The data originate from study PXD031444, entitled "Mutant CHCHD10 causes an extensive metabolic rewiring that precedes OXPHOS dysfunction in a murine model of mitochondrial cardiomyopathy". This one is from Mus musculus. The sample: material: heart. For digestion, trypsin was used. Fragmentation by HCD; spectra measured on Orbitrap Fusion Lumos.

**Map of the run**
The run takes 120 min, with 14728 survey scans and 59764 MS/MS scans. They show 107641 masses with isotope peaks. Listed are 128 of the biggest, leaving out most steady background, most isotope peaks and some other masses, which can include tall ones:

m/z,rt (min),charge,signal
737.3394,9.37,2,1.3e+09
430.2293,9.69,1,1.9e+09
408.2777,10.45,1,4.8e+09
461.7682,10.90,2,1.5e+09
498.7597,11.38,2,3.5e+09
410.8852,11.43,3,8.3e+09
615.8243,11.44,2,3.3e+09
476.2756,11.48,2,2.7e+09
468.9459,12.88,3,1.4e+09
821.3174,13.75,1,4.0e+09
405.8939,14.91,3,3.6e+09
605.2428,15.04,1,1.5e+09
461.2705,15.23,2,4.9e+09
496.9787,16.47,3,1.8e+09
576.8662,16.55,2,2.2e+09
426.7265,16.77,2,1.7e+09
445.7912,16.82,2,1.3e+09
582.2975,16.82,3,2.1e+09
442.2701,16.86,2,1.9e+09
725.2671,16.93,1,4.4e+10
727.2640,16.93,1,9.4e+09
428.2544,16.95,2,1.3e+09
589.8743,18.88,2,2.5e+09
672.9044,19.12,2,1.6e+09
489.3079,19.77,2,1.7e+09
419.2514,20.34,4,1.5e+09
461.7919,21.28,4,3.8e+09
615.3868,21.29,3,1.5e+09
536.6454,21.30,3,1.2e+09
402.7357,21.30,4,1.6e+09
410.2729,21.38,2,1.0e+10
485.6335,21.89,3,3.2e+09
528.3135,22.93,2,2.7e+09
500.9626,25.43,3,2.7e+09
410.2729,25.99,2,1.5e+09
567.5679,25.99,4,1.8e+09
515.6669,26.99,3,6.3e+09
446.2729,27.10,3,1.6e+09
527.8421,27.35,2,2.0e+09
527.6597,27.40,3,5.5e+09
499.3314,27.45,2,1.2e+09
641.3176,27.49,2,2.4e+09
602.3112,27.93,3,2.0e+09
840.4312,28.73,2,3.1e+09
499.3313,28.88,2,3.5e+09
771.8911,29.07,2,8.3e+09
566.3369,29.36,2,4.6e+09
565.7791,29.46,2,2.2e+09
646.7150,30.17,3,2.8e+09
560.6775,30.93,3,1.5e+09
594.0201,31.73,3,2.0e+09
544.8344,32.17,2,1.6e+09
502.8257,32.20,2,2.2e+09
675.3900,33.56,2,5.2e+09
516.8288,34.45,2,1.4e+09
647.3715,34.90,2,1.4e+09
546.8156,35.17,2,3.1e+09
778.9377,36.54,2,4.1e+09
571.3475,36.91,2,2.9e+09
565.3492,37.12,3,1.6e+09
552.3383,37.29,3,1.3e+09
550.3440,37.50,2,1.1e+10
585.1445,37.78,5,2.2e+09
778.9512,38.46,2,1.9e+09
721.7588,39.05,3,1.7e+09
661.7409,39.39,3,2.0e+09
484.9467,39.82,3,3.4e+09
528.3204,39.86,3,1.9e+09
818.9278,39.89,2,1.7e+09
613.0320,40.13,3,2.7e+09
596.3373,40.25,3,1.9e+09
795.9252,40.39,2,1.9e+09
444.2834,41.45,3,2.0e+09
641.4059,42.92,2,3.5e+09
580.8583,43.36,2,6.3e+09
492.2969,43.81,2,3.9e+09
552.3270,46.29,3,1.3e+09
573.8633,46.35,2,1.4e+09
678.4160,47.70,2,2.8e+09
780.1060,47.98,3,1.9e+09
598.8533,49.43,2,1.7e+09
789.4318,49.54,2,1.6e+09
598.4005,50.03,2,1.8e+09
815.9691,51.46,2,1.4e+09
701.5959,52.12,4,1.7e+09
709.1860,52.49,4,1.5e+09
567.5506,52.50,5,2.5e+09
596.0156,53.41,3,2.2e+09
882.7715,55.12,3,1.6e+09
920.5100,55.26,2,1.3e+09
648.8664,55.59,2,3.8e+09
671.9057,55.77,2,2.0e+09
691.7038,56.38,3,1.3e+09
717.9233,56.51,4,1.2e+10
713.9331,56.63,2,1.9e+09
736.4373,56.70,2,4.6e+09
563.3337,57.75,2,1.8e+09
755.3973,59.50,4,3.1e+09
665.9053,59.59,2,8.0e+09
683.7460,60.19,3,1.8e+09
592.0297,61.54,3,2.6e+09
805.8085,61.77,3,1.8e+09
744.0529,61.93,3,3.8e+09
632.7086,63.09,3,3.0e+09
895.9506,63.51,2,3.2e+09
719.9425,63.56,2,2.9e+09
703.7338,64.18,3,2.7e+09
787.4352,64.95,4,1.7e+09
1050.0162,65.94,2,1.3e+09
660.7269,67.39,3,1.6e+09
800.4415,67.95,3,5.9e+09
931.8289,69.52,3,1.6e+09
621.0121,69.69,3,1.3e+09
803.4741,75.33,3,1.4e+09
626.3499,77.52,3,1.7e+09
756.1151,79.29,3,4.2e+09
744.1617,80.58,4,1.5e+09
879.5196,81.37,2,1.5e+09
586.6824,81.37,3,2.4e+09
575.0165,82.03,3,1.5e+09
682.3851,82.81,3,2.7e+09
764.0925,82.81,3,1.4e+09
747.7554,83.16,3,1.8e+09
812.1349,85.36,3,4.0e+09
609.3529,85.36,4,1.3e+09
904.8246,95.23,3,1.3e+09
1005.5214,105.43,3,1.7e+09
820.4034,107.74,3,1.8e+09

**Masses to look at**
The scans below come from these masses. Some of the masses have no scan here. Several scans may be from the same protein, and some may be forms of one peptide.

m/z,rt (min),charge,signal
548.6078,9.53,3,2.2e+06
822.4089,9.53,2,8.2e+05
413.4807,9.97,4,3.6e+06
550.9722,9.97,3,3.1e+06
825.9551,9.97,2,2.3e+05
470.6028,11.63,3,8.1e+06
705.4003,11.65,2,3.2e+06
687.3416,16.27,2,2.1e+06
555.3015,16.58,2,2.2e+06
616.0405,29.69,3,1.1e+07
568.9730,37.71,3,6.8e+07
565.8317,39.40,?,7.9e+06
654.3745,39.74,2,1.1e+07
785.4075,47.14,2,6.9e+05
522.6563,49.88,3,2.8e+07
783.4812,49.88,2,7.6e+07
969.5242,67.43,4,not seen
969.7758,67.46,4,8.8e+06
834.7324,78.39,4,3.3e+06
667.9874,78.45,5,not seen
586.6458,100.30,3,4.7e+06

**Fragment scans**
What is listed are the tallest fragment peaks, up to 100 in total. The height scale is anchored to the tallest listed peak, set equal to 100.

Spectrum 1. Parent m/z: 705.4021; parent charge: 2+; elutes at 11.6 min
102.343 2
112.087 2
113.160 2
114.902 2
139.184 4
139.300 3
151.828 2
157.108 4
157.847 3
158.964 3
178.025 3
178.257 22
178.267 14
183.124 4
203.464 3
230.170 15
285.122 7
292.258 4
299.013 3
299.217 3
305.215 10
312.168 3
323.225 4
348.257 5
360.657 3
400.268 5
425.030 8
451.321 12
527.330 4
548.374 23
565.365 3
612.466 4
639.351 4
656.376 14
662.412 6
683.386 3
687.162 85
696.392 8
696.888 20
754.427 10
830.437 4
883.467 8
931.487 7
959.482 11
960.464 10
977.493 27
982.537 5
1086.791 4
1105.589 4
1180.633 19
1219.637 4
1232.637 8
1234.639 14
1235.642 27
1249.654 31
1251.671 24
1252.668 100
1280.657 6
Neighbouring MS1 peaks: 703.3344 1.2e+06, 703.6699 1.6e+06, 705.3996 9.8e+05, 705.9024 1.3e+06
Suggested sequence: RATVVESSEK(+304.21)
Estimated confidence: 0.85
Next best: none in contention
Fragment matches:
112.087,imm. R-NH3
305.215,intact tag
312.168,b3-NH3
451.321,y1
527.330,b5
639.351,b6-NH3
656.376,b6
696.392,parent-H2O(2+)
696.888,parent-NH3(2+)
754.427,y4
830.437,b8
883.467,y5
931.487,a9
959.482,b9
982.537,y6

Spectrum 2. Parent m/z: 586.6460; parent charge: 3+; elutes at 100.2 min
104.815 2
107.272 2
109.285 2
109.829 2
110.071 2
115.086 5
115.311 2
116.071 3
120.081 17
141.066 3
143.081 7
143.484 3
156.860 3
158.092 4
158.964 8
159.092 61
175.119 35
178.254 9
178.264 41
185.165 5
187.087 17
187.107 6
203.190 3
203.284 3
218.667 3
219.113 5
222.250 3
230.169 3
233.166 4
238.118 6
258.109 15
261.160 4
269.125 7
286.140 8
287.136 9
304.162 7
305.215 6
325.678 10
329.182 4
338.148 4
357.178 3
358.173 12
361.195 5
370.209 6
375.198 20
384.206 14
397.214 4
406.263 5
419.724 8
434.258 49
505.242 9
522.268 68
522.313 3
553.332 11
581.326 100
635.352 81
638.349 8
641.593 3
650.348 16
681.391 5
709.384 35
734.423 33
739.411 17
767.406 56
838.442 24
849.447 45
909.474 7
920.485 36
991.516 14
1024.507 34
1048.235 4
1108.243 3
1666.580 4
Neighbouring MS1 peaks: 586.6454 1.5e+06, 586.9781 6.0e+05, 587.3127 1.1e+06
Suggested sequence: (+304.21)-EFWAADVIFAER
Estimated confidence: 0.99
Next best: none in contention
Fragment matches:
115.086,AA-CO internal
120.081,imm. F
143.081,AA internal
158.092,y1-NH3
159.092,imm. W
175.119,y1
219.113,FA internal
233.166,IF-CO internal
258.109,AAD internal
261.160,IF internal
286.140,ADV internal
287.136,y2-NH3
304.162,y2
305.215,intact tag
357.178,AADV internal
358.173,y3-NH3
375.198,y3
406.263,a1
434.258,b1
505.242,y4-NH3
522.268,y4
553.332,a2
581.326,b2
635.352,y5
734.423,y6
739.411,a3
767.406,b3
838.442,b4
849.447,y7
909.474,b5
920.485,y8
991.516,y9
1024.507,b6

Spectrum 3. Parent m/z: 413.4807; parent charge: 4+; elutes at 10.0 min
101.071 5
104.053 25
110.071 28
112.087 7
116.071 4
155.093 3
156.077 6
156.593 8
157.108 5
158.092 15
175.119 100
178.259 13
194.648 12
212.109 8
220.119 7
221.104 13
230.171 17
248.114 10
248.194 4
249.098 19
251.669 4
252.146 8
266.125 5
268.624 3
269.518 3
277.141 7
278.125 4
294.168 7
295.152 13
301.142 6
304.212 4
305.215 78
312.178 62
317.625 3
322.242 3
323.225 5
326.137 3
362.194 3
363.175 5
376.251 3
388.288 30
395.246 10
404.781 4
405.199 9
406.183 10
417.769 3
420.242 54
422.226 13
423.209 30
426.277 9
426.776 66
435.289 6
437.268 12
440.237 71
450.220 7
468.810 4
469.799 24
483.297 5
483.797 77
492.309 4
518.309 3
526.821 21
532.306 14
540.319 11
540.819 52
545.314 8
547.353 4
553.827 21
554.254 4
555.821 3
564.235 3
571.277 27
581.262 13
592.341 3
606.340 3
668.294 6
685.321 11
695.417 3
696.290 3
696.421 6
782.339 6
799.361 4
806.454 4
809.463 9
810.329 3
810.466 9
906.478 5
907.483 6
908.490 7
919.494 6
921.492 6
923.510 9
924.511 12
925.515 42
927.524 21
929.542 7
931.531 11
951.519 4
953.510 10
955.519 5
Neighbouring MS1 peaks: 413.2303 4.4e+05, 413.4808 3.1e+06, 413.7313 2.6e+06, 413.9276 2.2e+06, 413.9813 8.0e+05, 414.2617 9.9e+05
Suggested sequence: (+304.21)-DK(+304.21)NNMQHR
Estimated confidence: 0.99
Next best: none in contention
Fragment matches:
101.071,imm. Q
104.053,imm. M
110.071,imm. H
112.087,imm. R-NH3
156.593,y2(2+)
157.108,y1-H2O
158.092,y1-NH3
175.119,y1
212.109,y3-NH3(2+)
266.125,QH internal
294.168,y2-H2O
295.152,y2-NH3
305.215,intact tag
312.178,y2
417.769,b2-H2O(2+)
420.242,b1
422.226,y3-H2O
423.209,y3-NH3
426.776,b2(2+)
440.237,y3
483.797,b3(2+)
532.306,b4-NH3(2+)
540.819,b4(2+)
547.353,K(+304.21)N internal
554.254,y4-NH3
571.277,y4
606.340,b5(2+)
668.294,y5-NH3
685.321,y5
782.339,y6-NH3
799.361,y6

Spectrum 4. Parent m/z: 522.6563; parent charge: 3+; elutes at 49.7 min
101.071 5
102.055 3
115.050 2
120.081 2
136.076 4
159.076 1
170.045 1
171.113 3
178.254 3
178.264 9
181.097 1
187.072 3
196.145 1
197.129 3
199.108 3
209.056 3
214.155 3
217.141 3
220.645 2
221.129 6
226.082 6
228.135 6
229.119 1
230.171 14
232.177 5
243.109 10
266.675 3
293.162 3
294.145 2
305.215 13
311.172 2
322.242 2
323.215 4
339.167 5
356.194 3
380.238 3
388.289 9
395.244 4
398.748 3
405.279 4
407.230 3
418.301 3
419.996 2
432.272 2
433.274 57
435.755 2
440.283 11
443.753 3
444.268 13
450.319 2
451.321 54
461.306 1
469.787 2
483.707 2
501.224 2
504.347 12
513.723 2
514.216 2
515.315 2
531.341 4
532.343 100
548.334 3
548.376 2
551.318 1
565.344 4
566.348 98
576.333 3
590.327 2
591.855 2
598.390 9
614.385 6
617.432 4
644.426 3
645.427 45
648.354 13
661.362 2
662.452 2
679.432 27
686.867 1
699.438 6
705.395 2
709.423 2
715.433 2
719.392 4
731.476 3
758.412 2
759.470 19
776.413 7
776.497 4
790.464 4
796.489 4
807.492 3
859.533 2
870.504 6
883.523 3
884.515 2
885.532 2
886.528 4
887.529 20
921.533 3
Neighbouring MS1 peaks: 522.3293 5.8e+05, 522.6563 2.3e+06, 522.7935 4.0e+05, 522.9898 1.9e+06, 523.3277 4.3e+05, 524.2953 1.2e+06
Suggested sequence: (+304.21)-QVLNQIDK(+304.21)
Estimated confidence: 0.99
Next best: none in contention
Fragment matches:
101.071,imm. Q
228.135,LN internal
229.119,ID internal
243.109,NQ internal
305.215,intact tag
356.194,LNQ internal
395.244,y4-H2O(2+)
405.279,a1
433.274,b1
451.321,y1
504.347,a2
515.315,b2-NH3
532.343,b2
548.334,y2-H2O
566.348,y2
617.432,a3
645.427,b3
679.432,y3
731.476,a4
759.470,b4
790.464,y4-NH3
807.492,y4
859.533,a5
870.504,b5-NH3
887.529,b5
921.533,y5

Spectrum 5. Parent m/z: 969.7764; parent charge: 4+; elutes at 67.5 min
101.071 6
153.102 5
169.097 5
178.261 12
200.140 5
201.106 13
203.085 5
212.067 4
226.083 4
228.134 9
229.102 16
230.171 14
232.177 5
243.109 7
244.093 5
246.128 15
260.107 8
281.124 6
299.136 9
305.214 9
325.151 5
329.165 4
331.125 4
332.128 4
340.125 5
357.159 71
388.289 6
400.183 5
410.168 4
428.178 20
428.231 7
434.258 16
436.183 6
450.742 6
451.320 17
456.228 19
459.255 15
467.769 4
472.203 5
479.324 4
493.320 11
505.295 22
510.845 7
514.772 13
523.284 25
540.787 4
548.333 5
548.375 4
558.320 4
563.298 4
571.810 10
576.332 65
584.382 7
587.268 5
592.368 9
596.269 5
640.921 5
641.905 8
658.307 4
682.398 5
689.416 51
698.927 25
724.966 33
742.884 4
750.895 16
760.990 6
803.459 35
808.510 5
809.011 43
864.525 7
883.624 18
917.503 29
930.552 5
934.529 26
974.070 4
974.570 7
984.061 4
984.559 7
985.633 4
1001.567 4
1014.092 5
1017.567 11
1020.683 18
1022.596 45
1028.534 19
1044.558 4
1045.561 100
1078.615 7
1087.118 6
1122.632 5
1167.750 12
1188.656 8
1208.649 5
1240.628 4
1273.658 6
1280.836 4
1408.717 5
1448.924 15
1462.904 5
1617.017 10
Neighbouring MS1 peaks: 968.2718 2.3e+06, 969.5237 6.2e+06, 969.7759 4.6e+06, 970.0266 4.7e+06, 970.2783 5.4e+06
Suggested sequence: (+304.21)-EAALNNQPMQVMAEPSNEPAPALFHK(+304.21)K(+304.21) at M+1
Estimated confidence: 0.99
Next best: none in contention
Fragment matches:
101.071,imm. Q
169.097,PA internal
200.140,LN-CO internal
201.106,PM-CO internal
203.085,MA internal
226.083,NE-H2O internal
228.134,LN internal
229.102,PM internal
243.109,NQ internal
244.093,NE internal
260.107,MQ internal
281.124,PSN-H2O internal
299.136,PSN internal
305.214,intact tag
331.125,SNE internal
332.128,MAE internal
357.159,QPM internal
428.178,EPSN internal
434.258,b1
451.320,y1
456.228,PMQV internal
505.295,b2
510.845,y3(2+)
548.333,a3
558.320,b3-H2O
576.332,b3
584.382,y4(2+)
587.268,PMQVM internal
596.269,PSNEPA internal
640.921,y5(2+)
658.307,PMQVMA internal
689.416,b4
724.966,y7(2+)
803.459,b5
809.011,y9(2+)
864.525,y10-H2O(2+)
883.624,y2
917.503,b6
930.552,y11(2+)
974.070,y12(2+)
974.570,y12(2+) isotope
1014.092,y13-NH3(2+)
1017.567,a7
1020.683,y3
1022.596,y13(2+)
1028.534,b7-NH3
1045.561,b7
1078.615,y14-NH3(2+)
1087.118,y14(2+)
1122.632,y15(2+)
1167.750,y4
1273.658,b9
1280.836,y5
1448.924,y7
1617.017,y9

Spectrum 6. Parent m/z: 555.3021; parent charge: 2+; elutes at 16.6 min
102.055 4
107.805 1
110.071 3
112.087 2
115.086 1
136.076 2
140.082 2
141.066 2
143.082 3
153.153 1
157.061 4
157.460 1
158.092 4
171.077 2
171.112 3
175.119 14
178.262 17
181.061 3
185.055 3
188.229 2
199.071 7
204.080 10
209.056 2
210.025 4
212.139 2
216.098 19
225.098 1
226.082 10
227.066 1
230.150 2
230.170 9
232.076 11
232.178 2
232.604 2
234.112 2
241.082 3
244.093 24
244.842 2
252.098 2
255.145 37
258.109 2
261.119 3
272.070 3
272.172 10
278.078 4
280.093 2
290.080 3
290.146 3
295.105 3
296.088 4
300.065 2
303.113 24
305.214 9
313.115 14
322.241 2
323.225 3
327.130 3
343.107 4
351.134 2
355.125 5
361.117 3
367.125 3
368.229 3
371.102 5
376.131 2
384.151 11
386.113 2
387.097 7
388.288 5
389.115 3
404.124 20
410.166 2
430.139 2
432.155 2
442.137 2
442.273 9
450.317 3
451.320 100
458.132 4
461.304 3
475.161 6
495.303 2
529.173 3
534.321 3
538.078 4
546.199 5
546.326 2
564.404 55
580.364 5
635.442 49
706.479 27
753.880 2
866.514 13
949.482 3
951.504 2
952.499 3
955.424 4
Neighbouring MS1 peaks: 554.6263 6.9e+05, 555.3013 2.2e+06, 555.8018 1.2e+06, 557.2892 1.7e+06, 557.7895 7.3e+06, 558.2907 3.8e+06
Suggested sequence: NEC(+57.02)AAIK(+304.21)
Estimated confidence: 0.95
Next best: none in contention
Fragment matches:
102.055,imm. E
115.086,AA-CO internal
143.082,AA internal
204.080,C(+57.02)A-CO internal
216.098,a2
226.082,b2-H2O
227.066,b2-NH3
232.076,C(+57.02)A internal
244.093,b2
272.070,EC(+57.02)-H2O internal
290.080,EC(+57.02) internal
303.113,C(+57.02)AA internal
305.214,intact tag
343.107,EC(+57.02)A-H2O internal
361.117,EC(+57.02)A internal
376.131,a3
386.113,b3-H2O
387.097,b3-NH3
404.124,b3
432.155,EC(+57.02)AA internal
451.320,y1
458.132,b4-NH3
475.161,b4
529.173,b5-NH3
546.199,b5
564.404,y2
635.442,y3
706.479,y4
866.514,y5

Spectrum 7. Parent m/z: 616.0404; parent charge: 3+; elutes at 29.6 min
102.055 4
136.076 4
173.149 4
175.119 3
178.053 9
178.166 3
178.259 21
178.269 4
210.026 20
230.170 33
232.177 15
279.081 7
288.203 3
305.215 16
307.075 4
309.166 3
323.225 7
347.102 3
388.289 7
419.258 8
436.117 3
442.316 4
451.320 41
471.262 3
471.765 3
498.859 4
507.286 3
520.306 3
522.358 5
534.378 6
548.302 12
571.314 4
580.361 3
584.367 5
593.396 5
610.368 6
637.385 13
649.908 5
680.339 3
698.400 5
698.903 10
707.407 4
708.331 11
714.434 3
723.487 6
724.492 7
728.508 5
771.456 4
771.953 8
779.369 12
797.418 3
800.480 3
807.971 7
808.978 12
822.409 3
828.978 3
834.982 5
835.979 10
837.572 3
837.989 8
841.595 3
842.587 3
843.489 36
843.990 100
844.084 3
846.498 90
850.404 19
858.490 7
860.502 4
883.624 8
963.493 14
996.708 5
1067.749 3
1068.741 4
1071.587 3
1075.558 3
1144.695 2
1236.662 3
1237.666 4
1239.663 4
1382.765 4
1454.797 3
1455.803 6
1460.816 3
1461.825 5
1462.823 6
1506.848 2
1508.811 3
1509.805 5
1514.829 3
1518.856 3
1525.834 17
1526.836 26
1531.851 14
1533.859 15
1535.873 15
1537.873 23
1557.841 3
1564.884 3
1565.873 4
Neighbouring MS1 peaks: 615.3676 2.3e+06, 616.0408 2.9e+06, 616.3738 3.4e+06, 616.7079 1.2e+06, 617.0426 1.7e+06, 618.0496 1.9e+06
Suggested sequence: (+304.21)-NEC(+57.02)AAIK(+304.21)K(+304.21)
Estimated confidence: 0.99
Next best: none in contention
Fragment matches:
102.055,imm. E
305.215,intact tag
419.258,b1
442.316,y2(2+)
451.320,y1
498.859,y3(2+)
520.306,a2
534.378,y4(2+)
548.302,b2
610.368,parent-NH3(3+)
649.908,y6(2+)
680.339,a3
698.400,b7(2+)
708.331,b3
714.434,y7(2+)
779.369,b4
822.409,a5
850.404,b5
883.624,y2
963.493,b6
996.708,y3
1067.749,y4

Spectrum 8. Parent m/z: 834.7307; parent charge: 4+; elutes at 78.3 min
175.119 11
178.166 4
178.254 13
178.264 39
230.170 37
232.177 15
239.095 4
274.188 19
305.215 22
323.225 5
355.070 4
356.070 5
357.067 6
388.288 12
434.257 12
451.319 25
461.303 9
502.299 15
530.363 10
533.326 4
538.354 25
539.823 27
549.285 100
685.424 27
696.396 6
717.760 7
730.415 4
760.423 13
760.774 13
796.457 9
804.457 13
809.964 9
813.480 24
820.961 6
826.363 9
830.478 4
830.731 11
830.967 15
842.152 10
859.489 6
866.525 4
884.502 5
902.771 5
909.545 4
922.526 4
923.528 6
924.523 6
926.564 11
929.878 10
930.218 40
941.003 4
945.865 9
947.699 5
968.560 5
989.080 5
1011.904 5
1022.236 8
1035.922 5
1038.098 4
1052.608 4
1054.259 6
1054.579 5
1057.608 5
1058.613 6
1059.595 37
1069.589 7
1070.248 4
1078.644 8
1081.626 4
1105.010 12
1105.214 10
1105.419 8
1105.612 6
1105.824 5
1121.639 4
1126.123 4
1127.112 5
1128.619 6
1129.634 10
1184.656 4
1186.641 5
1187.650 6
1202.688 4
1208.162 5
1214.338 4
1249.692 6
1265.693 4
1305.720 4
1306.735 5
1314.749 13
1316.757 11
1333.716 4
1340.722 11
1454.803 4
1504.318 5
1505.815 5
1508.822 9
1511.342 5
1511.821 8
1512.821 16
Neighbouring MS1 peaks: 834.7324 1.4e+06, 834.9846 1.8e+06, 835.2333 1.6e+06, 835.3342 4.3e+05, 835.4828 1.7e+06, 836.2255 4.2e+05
Suggested sequence: (+304.21)-EDPK(+304.21)PSQEVVK(+304.21)EMIQFSK(+304.21)
Estimated confidence: 0.99
Next best: none in contention
Fragment matches:
305.215,intact tag
434.257,b1
451.319,y1
538.354,y2
539.823,b4(2+)
549.285,b2
685.424,y3
760.423,b8(2+)
796.457,y4-NH3
809.964,b9(2+)
813.480,y4
830.478,parent-NH3(4+)
830.731,parent-NH3(4+) isotope
859.489,b10(2+)
884.502,b15(3+)
909.545,y5-NH3
926.564,y5
929.878,y16(3+)
1057.608,y6
1058.613,y6 isotope
1078.644,b4
1129.634,y14(2+)
1186.641,y7
1187.650,y7 isotope

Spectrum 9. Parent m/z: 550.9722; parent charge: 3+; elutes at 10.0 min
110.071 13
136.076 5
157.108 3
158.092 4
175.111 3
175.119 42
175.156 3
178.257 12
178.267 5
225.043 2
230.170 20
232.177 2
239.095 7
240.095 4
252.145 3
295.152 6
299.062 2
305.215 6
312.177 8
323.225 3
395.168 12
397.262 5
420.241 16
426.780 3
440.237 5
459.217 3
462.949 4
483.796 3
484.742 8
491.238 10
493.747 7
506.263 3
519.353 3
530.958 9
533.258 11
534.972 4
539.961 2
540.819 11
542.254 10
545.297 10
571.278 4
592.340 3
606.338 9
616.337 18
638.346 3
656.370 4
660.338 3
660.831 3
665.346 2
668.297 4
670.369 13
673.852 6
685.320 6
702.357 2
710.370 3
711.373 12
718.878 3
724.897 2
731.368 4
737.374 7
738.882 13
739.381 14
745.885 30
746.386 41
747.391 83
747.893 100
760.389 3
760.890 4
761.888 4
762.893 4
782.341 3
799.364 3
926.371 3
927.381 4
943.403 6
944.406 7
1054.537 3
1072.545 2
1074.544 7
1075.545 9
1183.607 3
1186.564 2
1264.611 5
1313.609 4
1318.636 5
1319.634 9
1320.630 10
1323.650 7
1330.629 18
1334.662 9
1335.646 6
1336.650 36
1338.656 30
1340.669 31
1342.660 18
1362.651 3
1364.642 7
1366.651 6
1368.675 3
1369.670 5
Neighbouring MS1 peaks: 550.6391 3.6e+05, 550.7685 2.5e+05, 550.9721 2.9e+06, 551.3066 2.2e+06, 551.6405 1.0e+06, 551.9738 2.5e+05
Same neutral mass as scan 3, at another charge and at about the same time. Shared peaks include that scan's b4(2+), b5(2+), y1, y2, y3, y4, y5 and y6.
Suggested sequence: (+304.21)-DK(+304.21)NNMQHR
Estimated confidence: 0.99
Next best: none in contention
Fragment matches:
110.071,imm. H
157.108,y1-H2O
158.092,y1-NH3
175.119,y1
295.152,y2-NH3
305.215,intact tag
312.177,y2
420.241,b1
426.780,b2(2+)
440.237,y3
483.796,b3(2+)
540.819,b4(2+)
545.297,parent-NH3(3+)
571.278,y4
606.338,b5(2+)
616.337,y7(2+)
668.297,y5-NH3
670.369,b6(2+)
685.320,y5
782.341,y6-NH3
799.364,y6

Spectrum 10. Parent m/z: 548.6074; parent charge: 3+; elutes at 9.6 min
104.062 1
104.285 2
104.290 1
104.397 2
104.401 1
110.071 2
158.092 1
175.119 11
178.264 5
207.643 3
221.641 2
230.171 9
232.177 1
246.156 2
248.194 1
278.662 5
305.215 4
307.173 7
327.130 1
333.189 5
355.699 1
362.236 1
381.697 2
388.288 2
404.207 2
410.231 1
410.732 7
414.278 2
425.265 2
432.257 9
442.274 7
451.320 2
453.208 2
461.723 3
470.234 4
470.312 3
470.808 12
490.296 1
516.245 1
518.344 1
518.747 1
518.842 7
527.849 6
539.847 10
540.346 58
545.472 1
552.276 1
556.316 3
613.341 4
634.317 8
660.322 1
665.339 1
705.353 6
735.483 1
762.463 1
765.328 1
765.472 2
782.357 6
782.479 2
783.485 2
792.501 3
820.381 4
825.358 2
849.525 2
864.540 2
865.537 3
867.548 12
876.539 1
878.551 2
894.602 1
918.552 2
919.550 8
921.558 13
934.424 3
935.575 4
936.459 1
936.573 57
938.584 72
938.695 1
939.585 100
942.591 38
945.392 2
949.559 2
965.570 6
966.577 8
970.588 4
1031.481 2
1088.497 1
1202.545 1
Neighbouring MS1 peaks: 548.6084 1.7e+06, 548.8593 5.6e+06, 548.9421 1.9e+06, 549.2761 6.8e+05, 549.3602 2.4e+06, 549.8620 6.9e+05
Suggested sequence: (+304.21)-HNGPNDASDGTVR
Estimated confidence: 0.90
Next best: none in contention
Fragment matches:
110.071,imm. H
158.092,y1-NH3
175.119,y1
221.641,b1(2+)
278.662,b2(2+)
305.215,intact tag
307.173,b3(2+)
355.699,b4(2+)
404.207,b5-NH3(2+)
414.278,a1
432.257,y4
442.274,b1
461.723,b6-NH3(2+)
470.234,b6(2+)
516.245,y10(2+)
556.316,b2
613.341,b3
634.317,y6
705.353,y7
820.381,y8
934.424,y9
1031.481,y10
1088.497,y11
1202.545,y12

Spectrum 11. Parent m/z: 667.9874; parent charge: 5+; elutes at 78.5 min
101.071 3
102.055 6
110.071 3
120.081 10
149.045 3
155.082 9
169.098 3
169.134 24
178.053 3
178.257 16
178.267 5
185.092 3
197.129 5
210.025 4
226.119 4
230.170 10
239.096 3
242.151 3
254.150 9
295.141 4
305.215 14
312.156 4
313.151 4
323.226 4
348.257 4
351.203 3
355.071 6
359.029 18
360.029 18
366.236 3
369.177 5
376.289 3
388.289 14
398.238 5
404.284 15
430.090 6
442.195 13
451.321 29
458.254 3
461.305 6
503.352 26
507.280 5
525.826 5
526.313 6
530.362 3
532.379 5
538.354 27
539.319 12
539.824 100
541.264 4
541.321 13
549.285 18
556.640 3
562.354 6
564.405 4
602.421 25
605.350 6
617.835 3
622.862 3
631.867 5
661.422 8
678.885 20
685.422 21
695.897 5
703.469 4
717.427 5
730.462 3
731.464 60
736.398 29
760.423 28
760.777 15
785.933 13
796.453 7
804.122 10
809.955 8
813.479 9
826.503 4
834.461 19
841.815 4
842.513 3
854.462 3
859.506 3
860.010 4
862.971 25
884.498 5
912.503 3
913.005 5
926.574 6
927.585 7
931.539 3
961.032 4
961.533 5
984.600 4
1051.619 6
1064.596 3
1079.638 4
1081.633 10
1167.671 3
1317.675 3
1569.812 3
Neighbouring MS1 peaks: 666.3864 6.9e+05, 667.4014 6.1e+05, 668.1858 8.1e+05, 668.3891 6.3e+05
Same neutral mass as scan 8, in a different charge state and at about the same time. The peaks in common include that scan's b8(2+), b9(2+), b15(3+), y1, y2, y3, y4 and y5.
Suggested sequence: (+304.21)-EDPK(+304.21)PSQEVVK(+304.21)EMIQFSK(+304.21)
Estimated confidence: 0.99
Next best: none in contention
Fragment matches:
101.071,imm. Q
102.055,imm. E
120.081,imm. F
295.141,PSQ-H2O internal
305.215,intact tag
313.151,PSQ internal
398.238,y4-H2O(2+)
442.195,PSQE internal
451.321,y1
538.354,y2
539.824,b4(2+)
541.264,PSQEV internal
549.285,b2
622.862,b6-H2O(2+)
631.867,b6(2+)
661.422,VK(+304.21)E internal
685.422,y3
695.897,b7(2+)
717.427,b11(3+)
760.423,b8(2+)
796.453,y4-NH3
804.122,b13(3+)
809.955,b9(2+)
813.479,y4
841.815,b14(3+)
842.513,PK(+304.21)PSQ internal
859.506,y9(2+)
860.010,y9(2+) isotope
884.498,b15(3+)
926.574,y5

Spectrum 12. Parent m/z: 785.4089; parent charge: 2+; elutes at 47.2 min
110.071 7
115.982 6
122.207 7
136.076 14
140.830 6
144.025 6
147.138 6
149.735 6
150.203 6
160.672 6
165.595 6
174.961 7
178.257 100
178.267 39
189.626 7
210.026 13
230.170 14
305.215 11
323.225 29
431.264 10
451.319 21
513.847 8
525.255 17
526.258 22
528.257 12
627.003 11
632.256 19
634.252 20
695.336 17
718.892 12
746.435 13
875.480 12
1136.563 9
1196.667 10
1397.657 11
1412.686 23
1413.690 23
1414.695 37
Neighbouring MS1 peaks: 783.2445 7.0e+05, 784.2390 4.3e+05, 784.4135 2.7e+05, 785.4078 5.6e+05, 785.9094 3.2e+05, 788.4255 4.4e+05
Suggested sequence: (+304.21)-ELQAEIRYED
Estimated confidence: 0.90
Next best: none in contention
Fragment matches:
136.076,imm. Y
305.215,intact tag
695.336,y5
718.892,b9(2+)
746.435,b4
875.480,b5
1136.563,y9

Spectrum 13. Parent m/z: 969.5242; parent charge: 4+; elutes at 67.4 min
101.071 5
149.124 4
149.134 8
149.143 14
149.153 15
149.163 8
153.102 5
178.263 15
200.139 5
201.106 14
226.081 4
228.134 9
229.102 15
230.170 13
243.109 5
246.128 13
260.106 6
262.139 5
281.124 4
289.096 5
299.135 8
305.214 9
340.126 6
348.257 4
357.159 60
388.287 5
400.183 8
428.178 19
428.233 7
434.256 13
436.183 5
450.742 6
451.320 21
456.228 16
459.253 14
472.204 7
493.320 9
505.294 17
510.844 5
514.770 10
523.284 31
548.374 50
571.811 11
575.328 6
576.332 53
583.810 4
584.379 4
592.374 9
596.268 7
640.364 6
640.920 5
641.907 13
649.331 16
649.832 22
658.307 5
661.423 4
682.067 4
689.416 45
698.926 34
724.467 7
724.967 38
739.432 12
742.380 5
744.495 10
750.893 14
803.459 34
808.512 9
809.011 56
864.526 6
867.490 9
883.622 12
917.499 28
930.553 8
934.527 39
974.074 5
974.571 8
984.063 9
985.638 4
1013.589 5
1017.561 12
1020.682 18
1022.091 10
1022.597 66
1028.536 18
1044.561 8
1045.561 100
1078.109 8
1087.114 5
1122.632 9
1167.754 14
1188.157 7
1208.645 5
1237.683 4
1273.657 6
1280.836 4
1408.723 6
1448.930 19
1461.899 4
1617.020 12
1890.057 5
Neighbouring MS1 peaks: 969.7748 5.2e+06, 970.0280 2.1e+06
Suggested sequence: (+304.21)-EAALNNQPMQVMAEPSNEPAPALFHK(+304.21)K(+304.21)
Estimated confidence: 0.99
Next best: none in contention
Fragment matches:
101.071,imm. Q
200.139,LN-CO internal
201.106,PM-CO internal
228.134,LN internal
229.102,PM internal
243.109,NQ internal
260.106,MQ internal
281.124,PSN-H2O internal
299.135,PSN internal
305.214,intact tag
357.159,QPM internal
428.178,EPSN internal
434.256,b1
451.320,y1
456.228,PMQV internal
505.294,b2
510.844,y3(2+)
576.332,b3
584.379,y4(2+)
596.268,PSNEPA internal
640.920,y5(2+)
658.307,PMQVMA internal
661.423,a4
682.067,y13(3+)
689.416,b4
724.967,y7(2+)
803.459,b5
809.011,y9(2+)
864.526,y10-H2O(2+)
883.622,y2
917.499,b6
930.553,y11(2+)
974.074,y12(2+)
974.571,y12(2+) isotope
1013.589,y13-H2O(2+)
1017.561,a7
1020.682,y3
1022.597,y13(2+)
1028.536,b7-NH3
1045.561,b7
1078.109,y14-H2O(2+)
1087.114,y14(2+)
1122.632,y15(2+)
1167.754,y4
1188.157,y16(2+)
1237.683,y17(2+)
1273.657,b9
1280.836,y5
1448.930,y7
1617.020,y9
Probable second peptide in the scan: (+304.21)-YTAVQQGNMAVTVTYGGDPVPK(+304.21) (3+, m/z 968.85): y2 548.374, b3 640.364, b4 739.432, y4 744.495, b5 867.490

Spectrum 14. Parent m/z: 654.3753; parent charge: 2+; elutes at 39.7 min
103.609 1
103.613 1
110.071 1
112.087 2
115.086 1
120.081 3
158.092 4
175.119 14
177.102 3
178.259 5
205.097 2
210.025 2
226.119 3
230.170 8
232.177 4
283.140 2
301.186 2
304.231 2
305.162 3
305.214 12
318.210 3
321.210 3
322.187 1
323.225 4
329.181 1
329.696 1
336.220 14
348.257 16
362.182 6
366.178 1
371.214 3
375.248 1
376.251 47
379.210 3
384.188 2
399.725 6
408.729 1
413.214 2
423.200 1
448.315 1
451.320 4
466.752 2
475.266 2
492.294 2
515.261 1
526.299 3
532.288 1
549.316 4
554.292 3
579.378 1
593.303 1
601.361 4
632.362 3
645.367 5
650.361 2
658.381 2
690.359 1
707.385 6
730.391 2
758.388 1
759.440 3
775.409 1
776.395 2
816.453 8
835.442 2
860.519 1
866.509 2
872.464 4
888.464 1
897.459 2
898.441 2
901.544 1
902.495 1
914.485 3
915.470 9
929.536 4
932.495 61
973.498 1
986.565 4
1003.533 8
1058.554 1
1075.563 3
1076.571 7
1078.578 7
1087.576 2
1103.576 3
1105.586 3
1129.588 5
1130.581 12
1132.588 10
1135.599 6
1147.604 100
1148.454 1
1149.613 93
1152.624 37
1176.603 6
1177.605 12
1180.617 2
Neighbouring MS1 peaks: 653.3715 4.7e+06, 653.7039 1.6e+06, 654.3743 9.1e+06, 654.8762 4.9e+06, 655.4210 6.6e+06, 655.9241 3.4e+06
Suggested sequence: (+304.21)-APQGTGLGFR
Estimated confidence: 0.99
Next best: none in contention
Fragment matches:
112.087,imm. R-NH3
120.081,imm. F
158.092,y1-NH3
175.119,y1
283.140,PQG internal
305.162,y2-NH3
305.214,intact tag
322.187,y2
329.181,GTGL internal
348.257,a1
362.182,y3-NH3
376.251,b1
379.210,y3
384.188,PQGT internal
466.752,y9(2+)
475.266,y4-NH3
492.294,y4
532.288,y5-NH3
549.316,y5
554.292,PQGTGL internal
601.361,b3
645.367,parent-H2O(2+)
650.361,y6
658.381,b4
690.359,y7-NH3
707.385,y7
759.440,b5
816.453,b6
835.442,y8
901.544,a7
914.485,y9-H2O
915.470,y9-NH3
929.536,b7
932.495,y9
986.565,b8

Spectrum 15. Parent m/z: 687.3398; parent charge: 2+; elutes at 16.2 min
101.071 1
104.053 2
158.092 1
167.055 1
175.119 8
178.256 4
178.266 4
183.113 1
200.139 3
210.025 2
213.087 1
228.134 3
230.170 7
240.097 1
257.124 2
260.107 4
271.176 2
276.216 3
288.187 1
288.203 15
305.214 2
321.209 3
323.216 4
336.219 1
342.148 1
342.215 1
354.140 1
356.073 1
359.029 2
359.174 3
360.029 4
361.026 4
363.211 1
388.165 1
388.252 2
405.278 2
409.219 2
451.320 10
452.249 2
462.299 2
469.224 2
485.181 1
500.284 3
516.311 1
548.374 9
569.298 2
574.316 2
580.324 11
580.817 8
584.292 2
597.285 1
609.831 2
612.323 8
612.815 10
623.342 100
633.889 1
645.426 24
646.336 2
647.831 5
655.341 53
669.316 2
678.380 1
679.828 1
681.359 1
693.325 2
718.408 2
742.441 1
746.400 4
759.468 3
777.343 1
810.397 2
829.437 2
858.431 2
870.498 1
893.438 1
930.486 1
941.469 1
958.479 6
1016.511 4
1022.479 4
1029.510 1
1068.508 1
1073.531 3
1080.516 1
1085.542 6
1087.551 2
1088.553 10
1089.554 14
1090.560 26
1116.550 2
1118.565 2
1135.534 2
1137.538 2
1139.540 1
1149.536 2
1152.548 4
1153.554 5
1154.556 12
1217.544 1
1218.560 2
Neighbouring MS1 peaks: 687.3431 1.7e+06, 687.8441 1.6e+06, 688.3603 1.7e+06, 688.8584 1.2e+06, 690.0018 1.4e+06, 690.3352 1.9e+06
Suggested sequence: (+304.21)-M(+15.99)QTEM(+15.99)ELR
Estimated confidence: 0.90
Next best: none in contention
Fragment matches:
101.071,imm. Q
104.053,imm. M
158.092,y1-NH3
175.119,y1
271.176,y2-NH3
288.203,y2
305.214,intact tag
452.249,b1
500.284,y4-CH4SO
516.311,b2-CH4SO
655.341,parent-CH4SO(2+)
681.359,b3
693.325,y5
746.400,b4-CH4SO
777.343,y6-NH3
810.397,b4
858.431,y7-CH4SO
893.438,b5-CH4SO
1022.479,b6-CH4SO

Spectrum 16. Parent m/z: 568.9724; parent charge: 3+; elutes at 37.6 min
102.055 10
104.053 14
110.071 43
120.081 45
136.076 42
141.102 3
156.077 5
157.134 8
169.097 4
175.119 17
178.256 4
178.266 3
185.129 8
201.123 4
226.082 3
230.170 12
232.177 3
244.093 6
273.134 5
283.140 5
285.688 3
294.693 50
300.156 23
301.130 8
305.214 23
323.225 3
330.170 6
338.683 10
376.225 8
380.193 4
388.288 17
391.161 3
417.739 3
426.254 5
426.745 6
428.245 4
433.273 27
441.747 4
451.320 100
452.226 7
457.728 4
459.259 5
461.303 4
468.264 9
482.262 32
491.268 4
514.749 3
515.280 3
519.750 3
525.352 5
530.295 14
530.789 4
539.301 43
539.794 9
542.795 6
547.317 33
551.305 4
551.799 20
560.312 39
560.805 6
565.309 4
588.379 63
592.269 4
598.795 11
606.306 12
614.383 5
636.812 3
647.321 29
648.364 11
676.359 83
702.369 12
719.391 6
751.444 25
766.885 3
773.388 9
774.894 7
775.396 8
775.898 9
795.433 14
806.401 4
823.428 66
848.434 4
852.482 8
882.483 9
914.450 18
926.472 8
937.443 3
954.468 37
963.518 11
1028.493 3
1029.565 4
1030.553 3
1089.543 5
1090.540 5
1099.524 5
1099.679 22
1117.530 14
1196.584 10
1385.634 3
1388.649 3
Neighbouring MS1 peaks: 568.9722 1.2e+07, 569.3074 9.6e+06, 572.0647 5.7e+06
Suggested sequence: (+304.21)-QNEFMYHK(+304.21)
Estimated confidence: 0.99
Next best: none in contention
Fragment matches:
102.055,imm. E
104.053,imm. M
110.071,imm. H
120.081,imm. F
136.076,imm. Y
226.082,NE-H2O internal
244.093,NE internal
273.134,YH-CO internal
294.693,y2(2+)
301.130,YH internal
305.214,intact tag
376.225,y3(2+)
391.161,NEF internal
433.273,b1
441.747,y4(2+)
451.320,y1
515.280,y5(2+)
530.295,b2-NH3
547.317,b2
588.379,y2
648.364,a3
676.359,b3
751.444,y3
795.433,a4
806.401,b4-NH3
823.428,b4
882.483,y4
926.472,a5
937.443,b5-NH3
954.468,b5
1089.543,a6
1090.540,a6 isotope
1099.524,b6-H2O
1117.530,b6

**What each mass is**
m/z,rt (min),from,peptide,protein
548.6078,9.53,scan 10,(+304.21)-HNGPNDASDGTVR,Hnrnph3
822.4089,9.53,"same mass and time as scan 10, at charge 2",(+304.21)-HNGPNDASDGTVR,Hnrnph3
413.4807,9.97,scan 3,(+304.21)-DK(+304.21)NNMQHR,Hnrnph3
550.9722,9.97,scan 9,(+304.21)-DK(+304.21)NNMQHR,Hnrnph3
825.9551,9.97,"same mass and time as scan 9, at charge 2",(+304.21)-DK(+304.21)NNMQHR,Hnrnph3
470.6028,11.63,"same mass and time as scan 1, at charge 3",RATVVESSEK(+304.21),Ywhag
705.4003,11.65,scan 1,RATVVESSEK(+304.21),Ywhag
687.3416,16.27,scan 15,(+304.21)-M(+15.99)QTEM(+15.99)ELR,Smyd1
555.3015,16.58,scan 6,NEC(+57.02)AAIK(+304.21),Smyd1
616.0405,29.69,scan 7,(+304.21)-NEC(+57.02)AAIK(+304.21)K(+304.21),Smyd1
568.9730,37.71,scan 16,(+304.21)-QNEFMYHK(+304.21),Smyd1
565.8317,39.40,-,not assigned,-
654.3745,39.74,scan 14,(+304.21)-APQGTGLGFR,Ahsg
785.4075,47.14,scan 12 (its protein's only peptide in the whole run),(+304.21)-ELQAEIRYED,Protein C19orf12 homolog (Q8WUR0) (rests on one peptide)
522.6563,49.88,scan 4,(+304.21)-QVLNQIDK(+304.21),Ahsg
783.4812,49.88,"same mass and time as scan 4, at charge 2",(+304.21)-QVLNQIDK(+304.21),Ahsg
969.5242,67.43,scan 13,(+304.21)-EAALNNQPMQVMAEPSNEPAPALFHK(+304.21)K(+304.21),Smyd1
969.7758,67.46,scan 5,(+304.21)-EAALNNQPMQVMAEPSNEPAPALFHK(+304.21)K(+304.21) at M+1,Smyd1
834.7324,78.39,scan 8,(+304.21)-EDPK(+304.21)PSQEVVK(+304.21)EMIQFSK(+304.21),Smyd1
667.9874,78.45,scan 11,(+304.21)-EDPK(+304.21)PSQEVVK(+304.21)EMIQFSK(+304.21),Smyd1
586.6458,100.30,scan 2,(+304.21)-EFWAADVIFAER,Smyd1

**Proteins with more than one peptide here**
- Scans 2, 5, 6, 7, 8, 11, 13, 15 and 16: 7 peptides of Histone-lysine N-methyltransferase Smyd1 (Smyd1, P97443). These scans cover residues 26-37, 88-95, 293-310, 442-449, 453-460 and 463-489 of its 490 residues.
- Scans 3, 9 and 10: 2 peptides of Heterogeneous nuclear ribonucleoprotein H3 (Hnrnph3, D3Z3N4). These scans cover residues 7-19 and 254-261 of its 346 residues.
- Scans 4 and 14: 2 peptides of Alpha-2-HS-glycoprotein (Ahsg, P29699). These scans cover residues 19-28 and 58-65 of its 345 residues.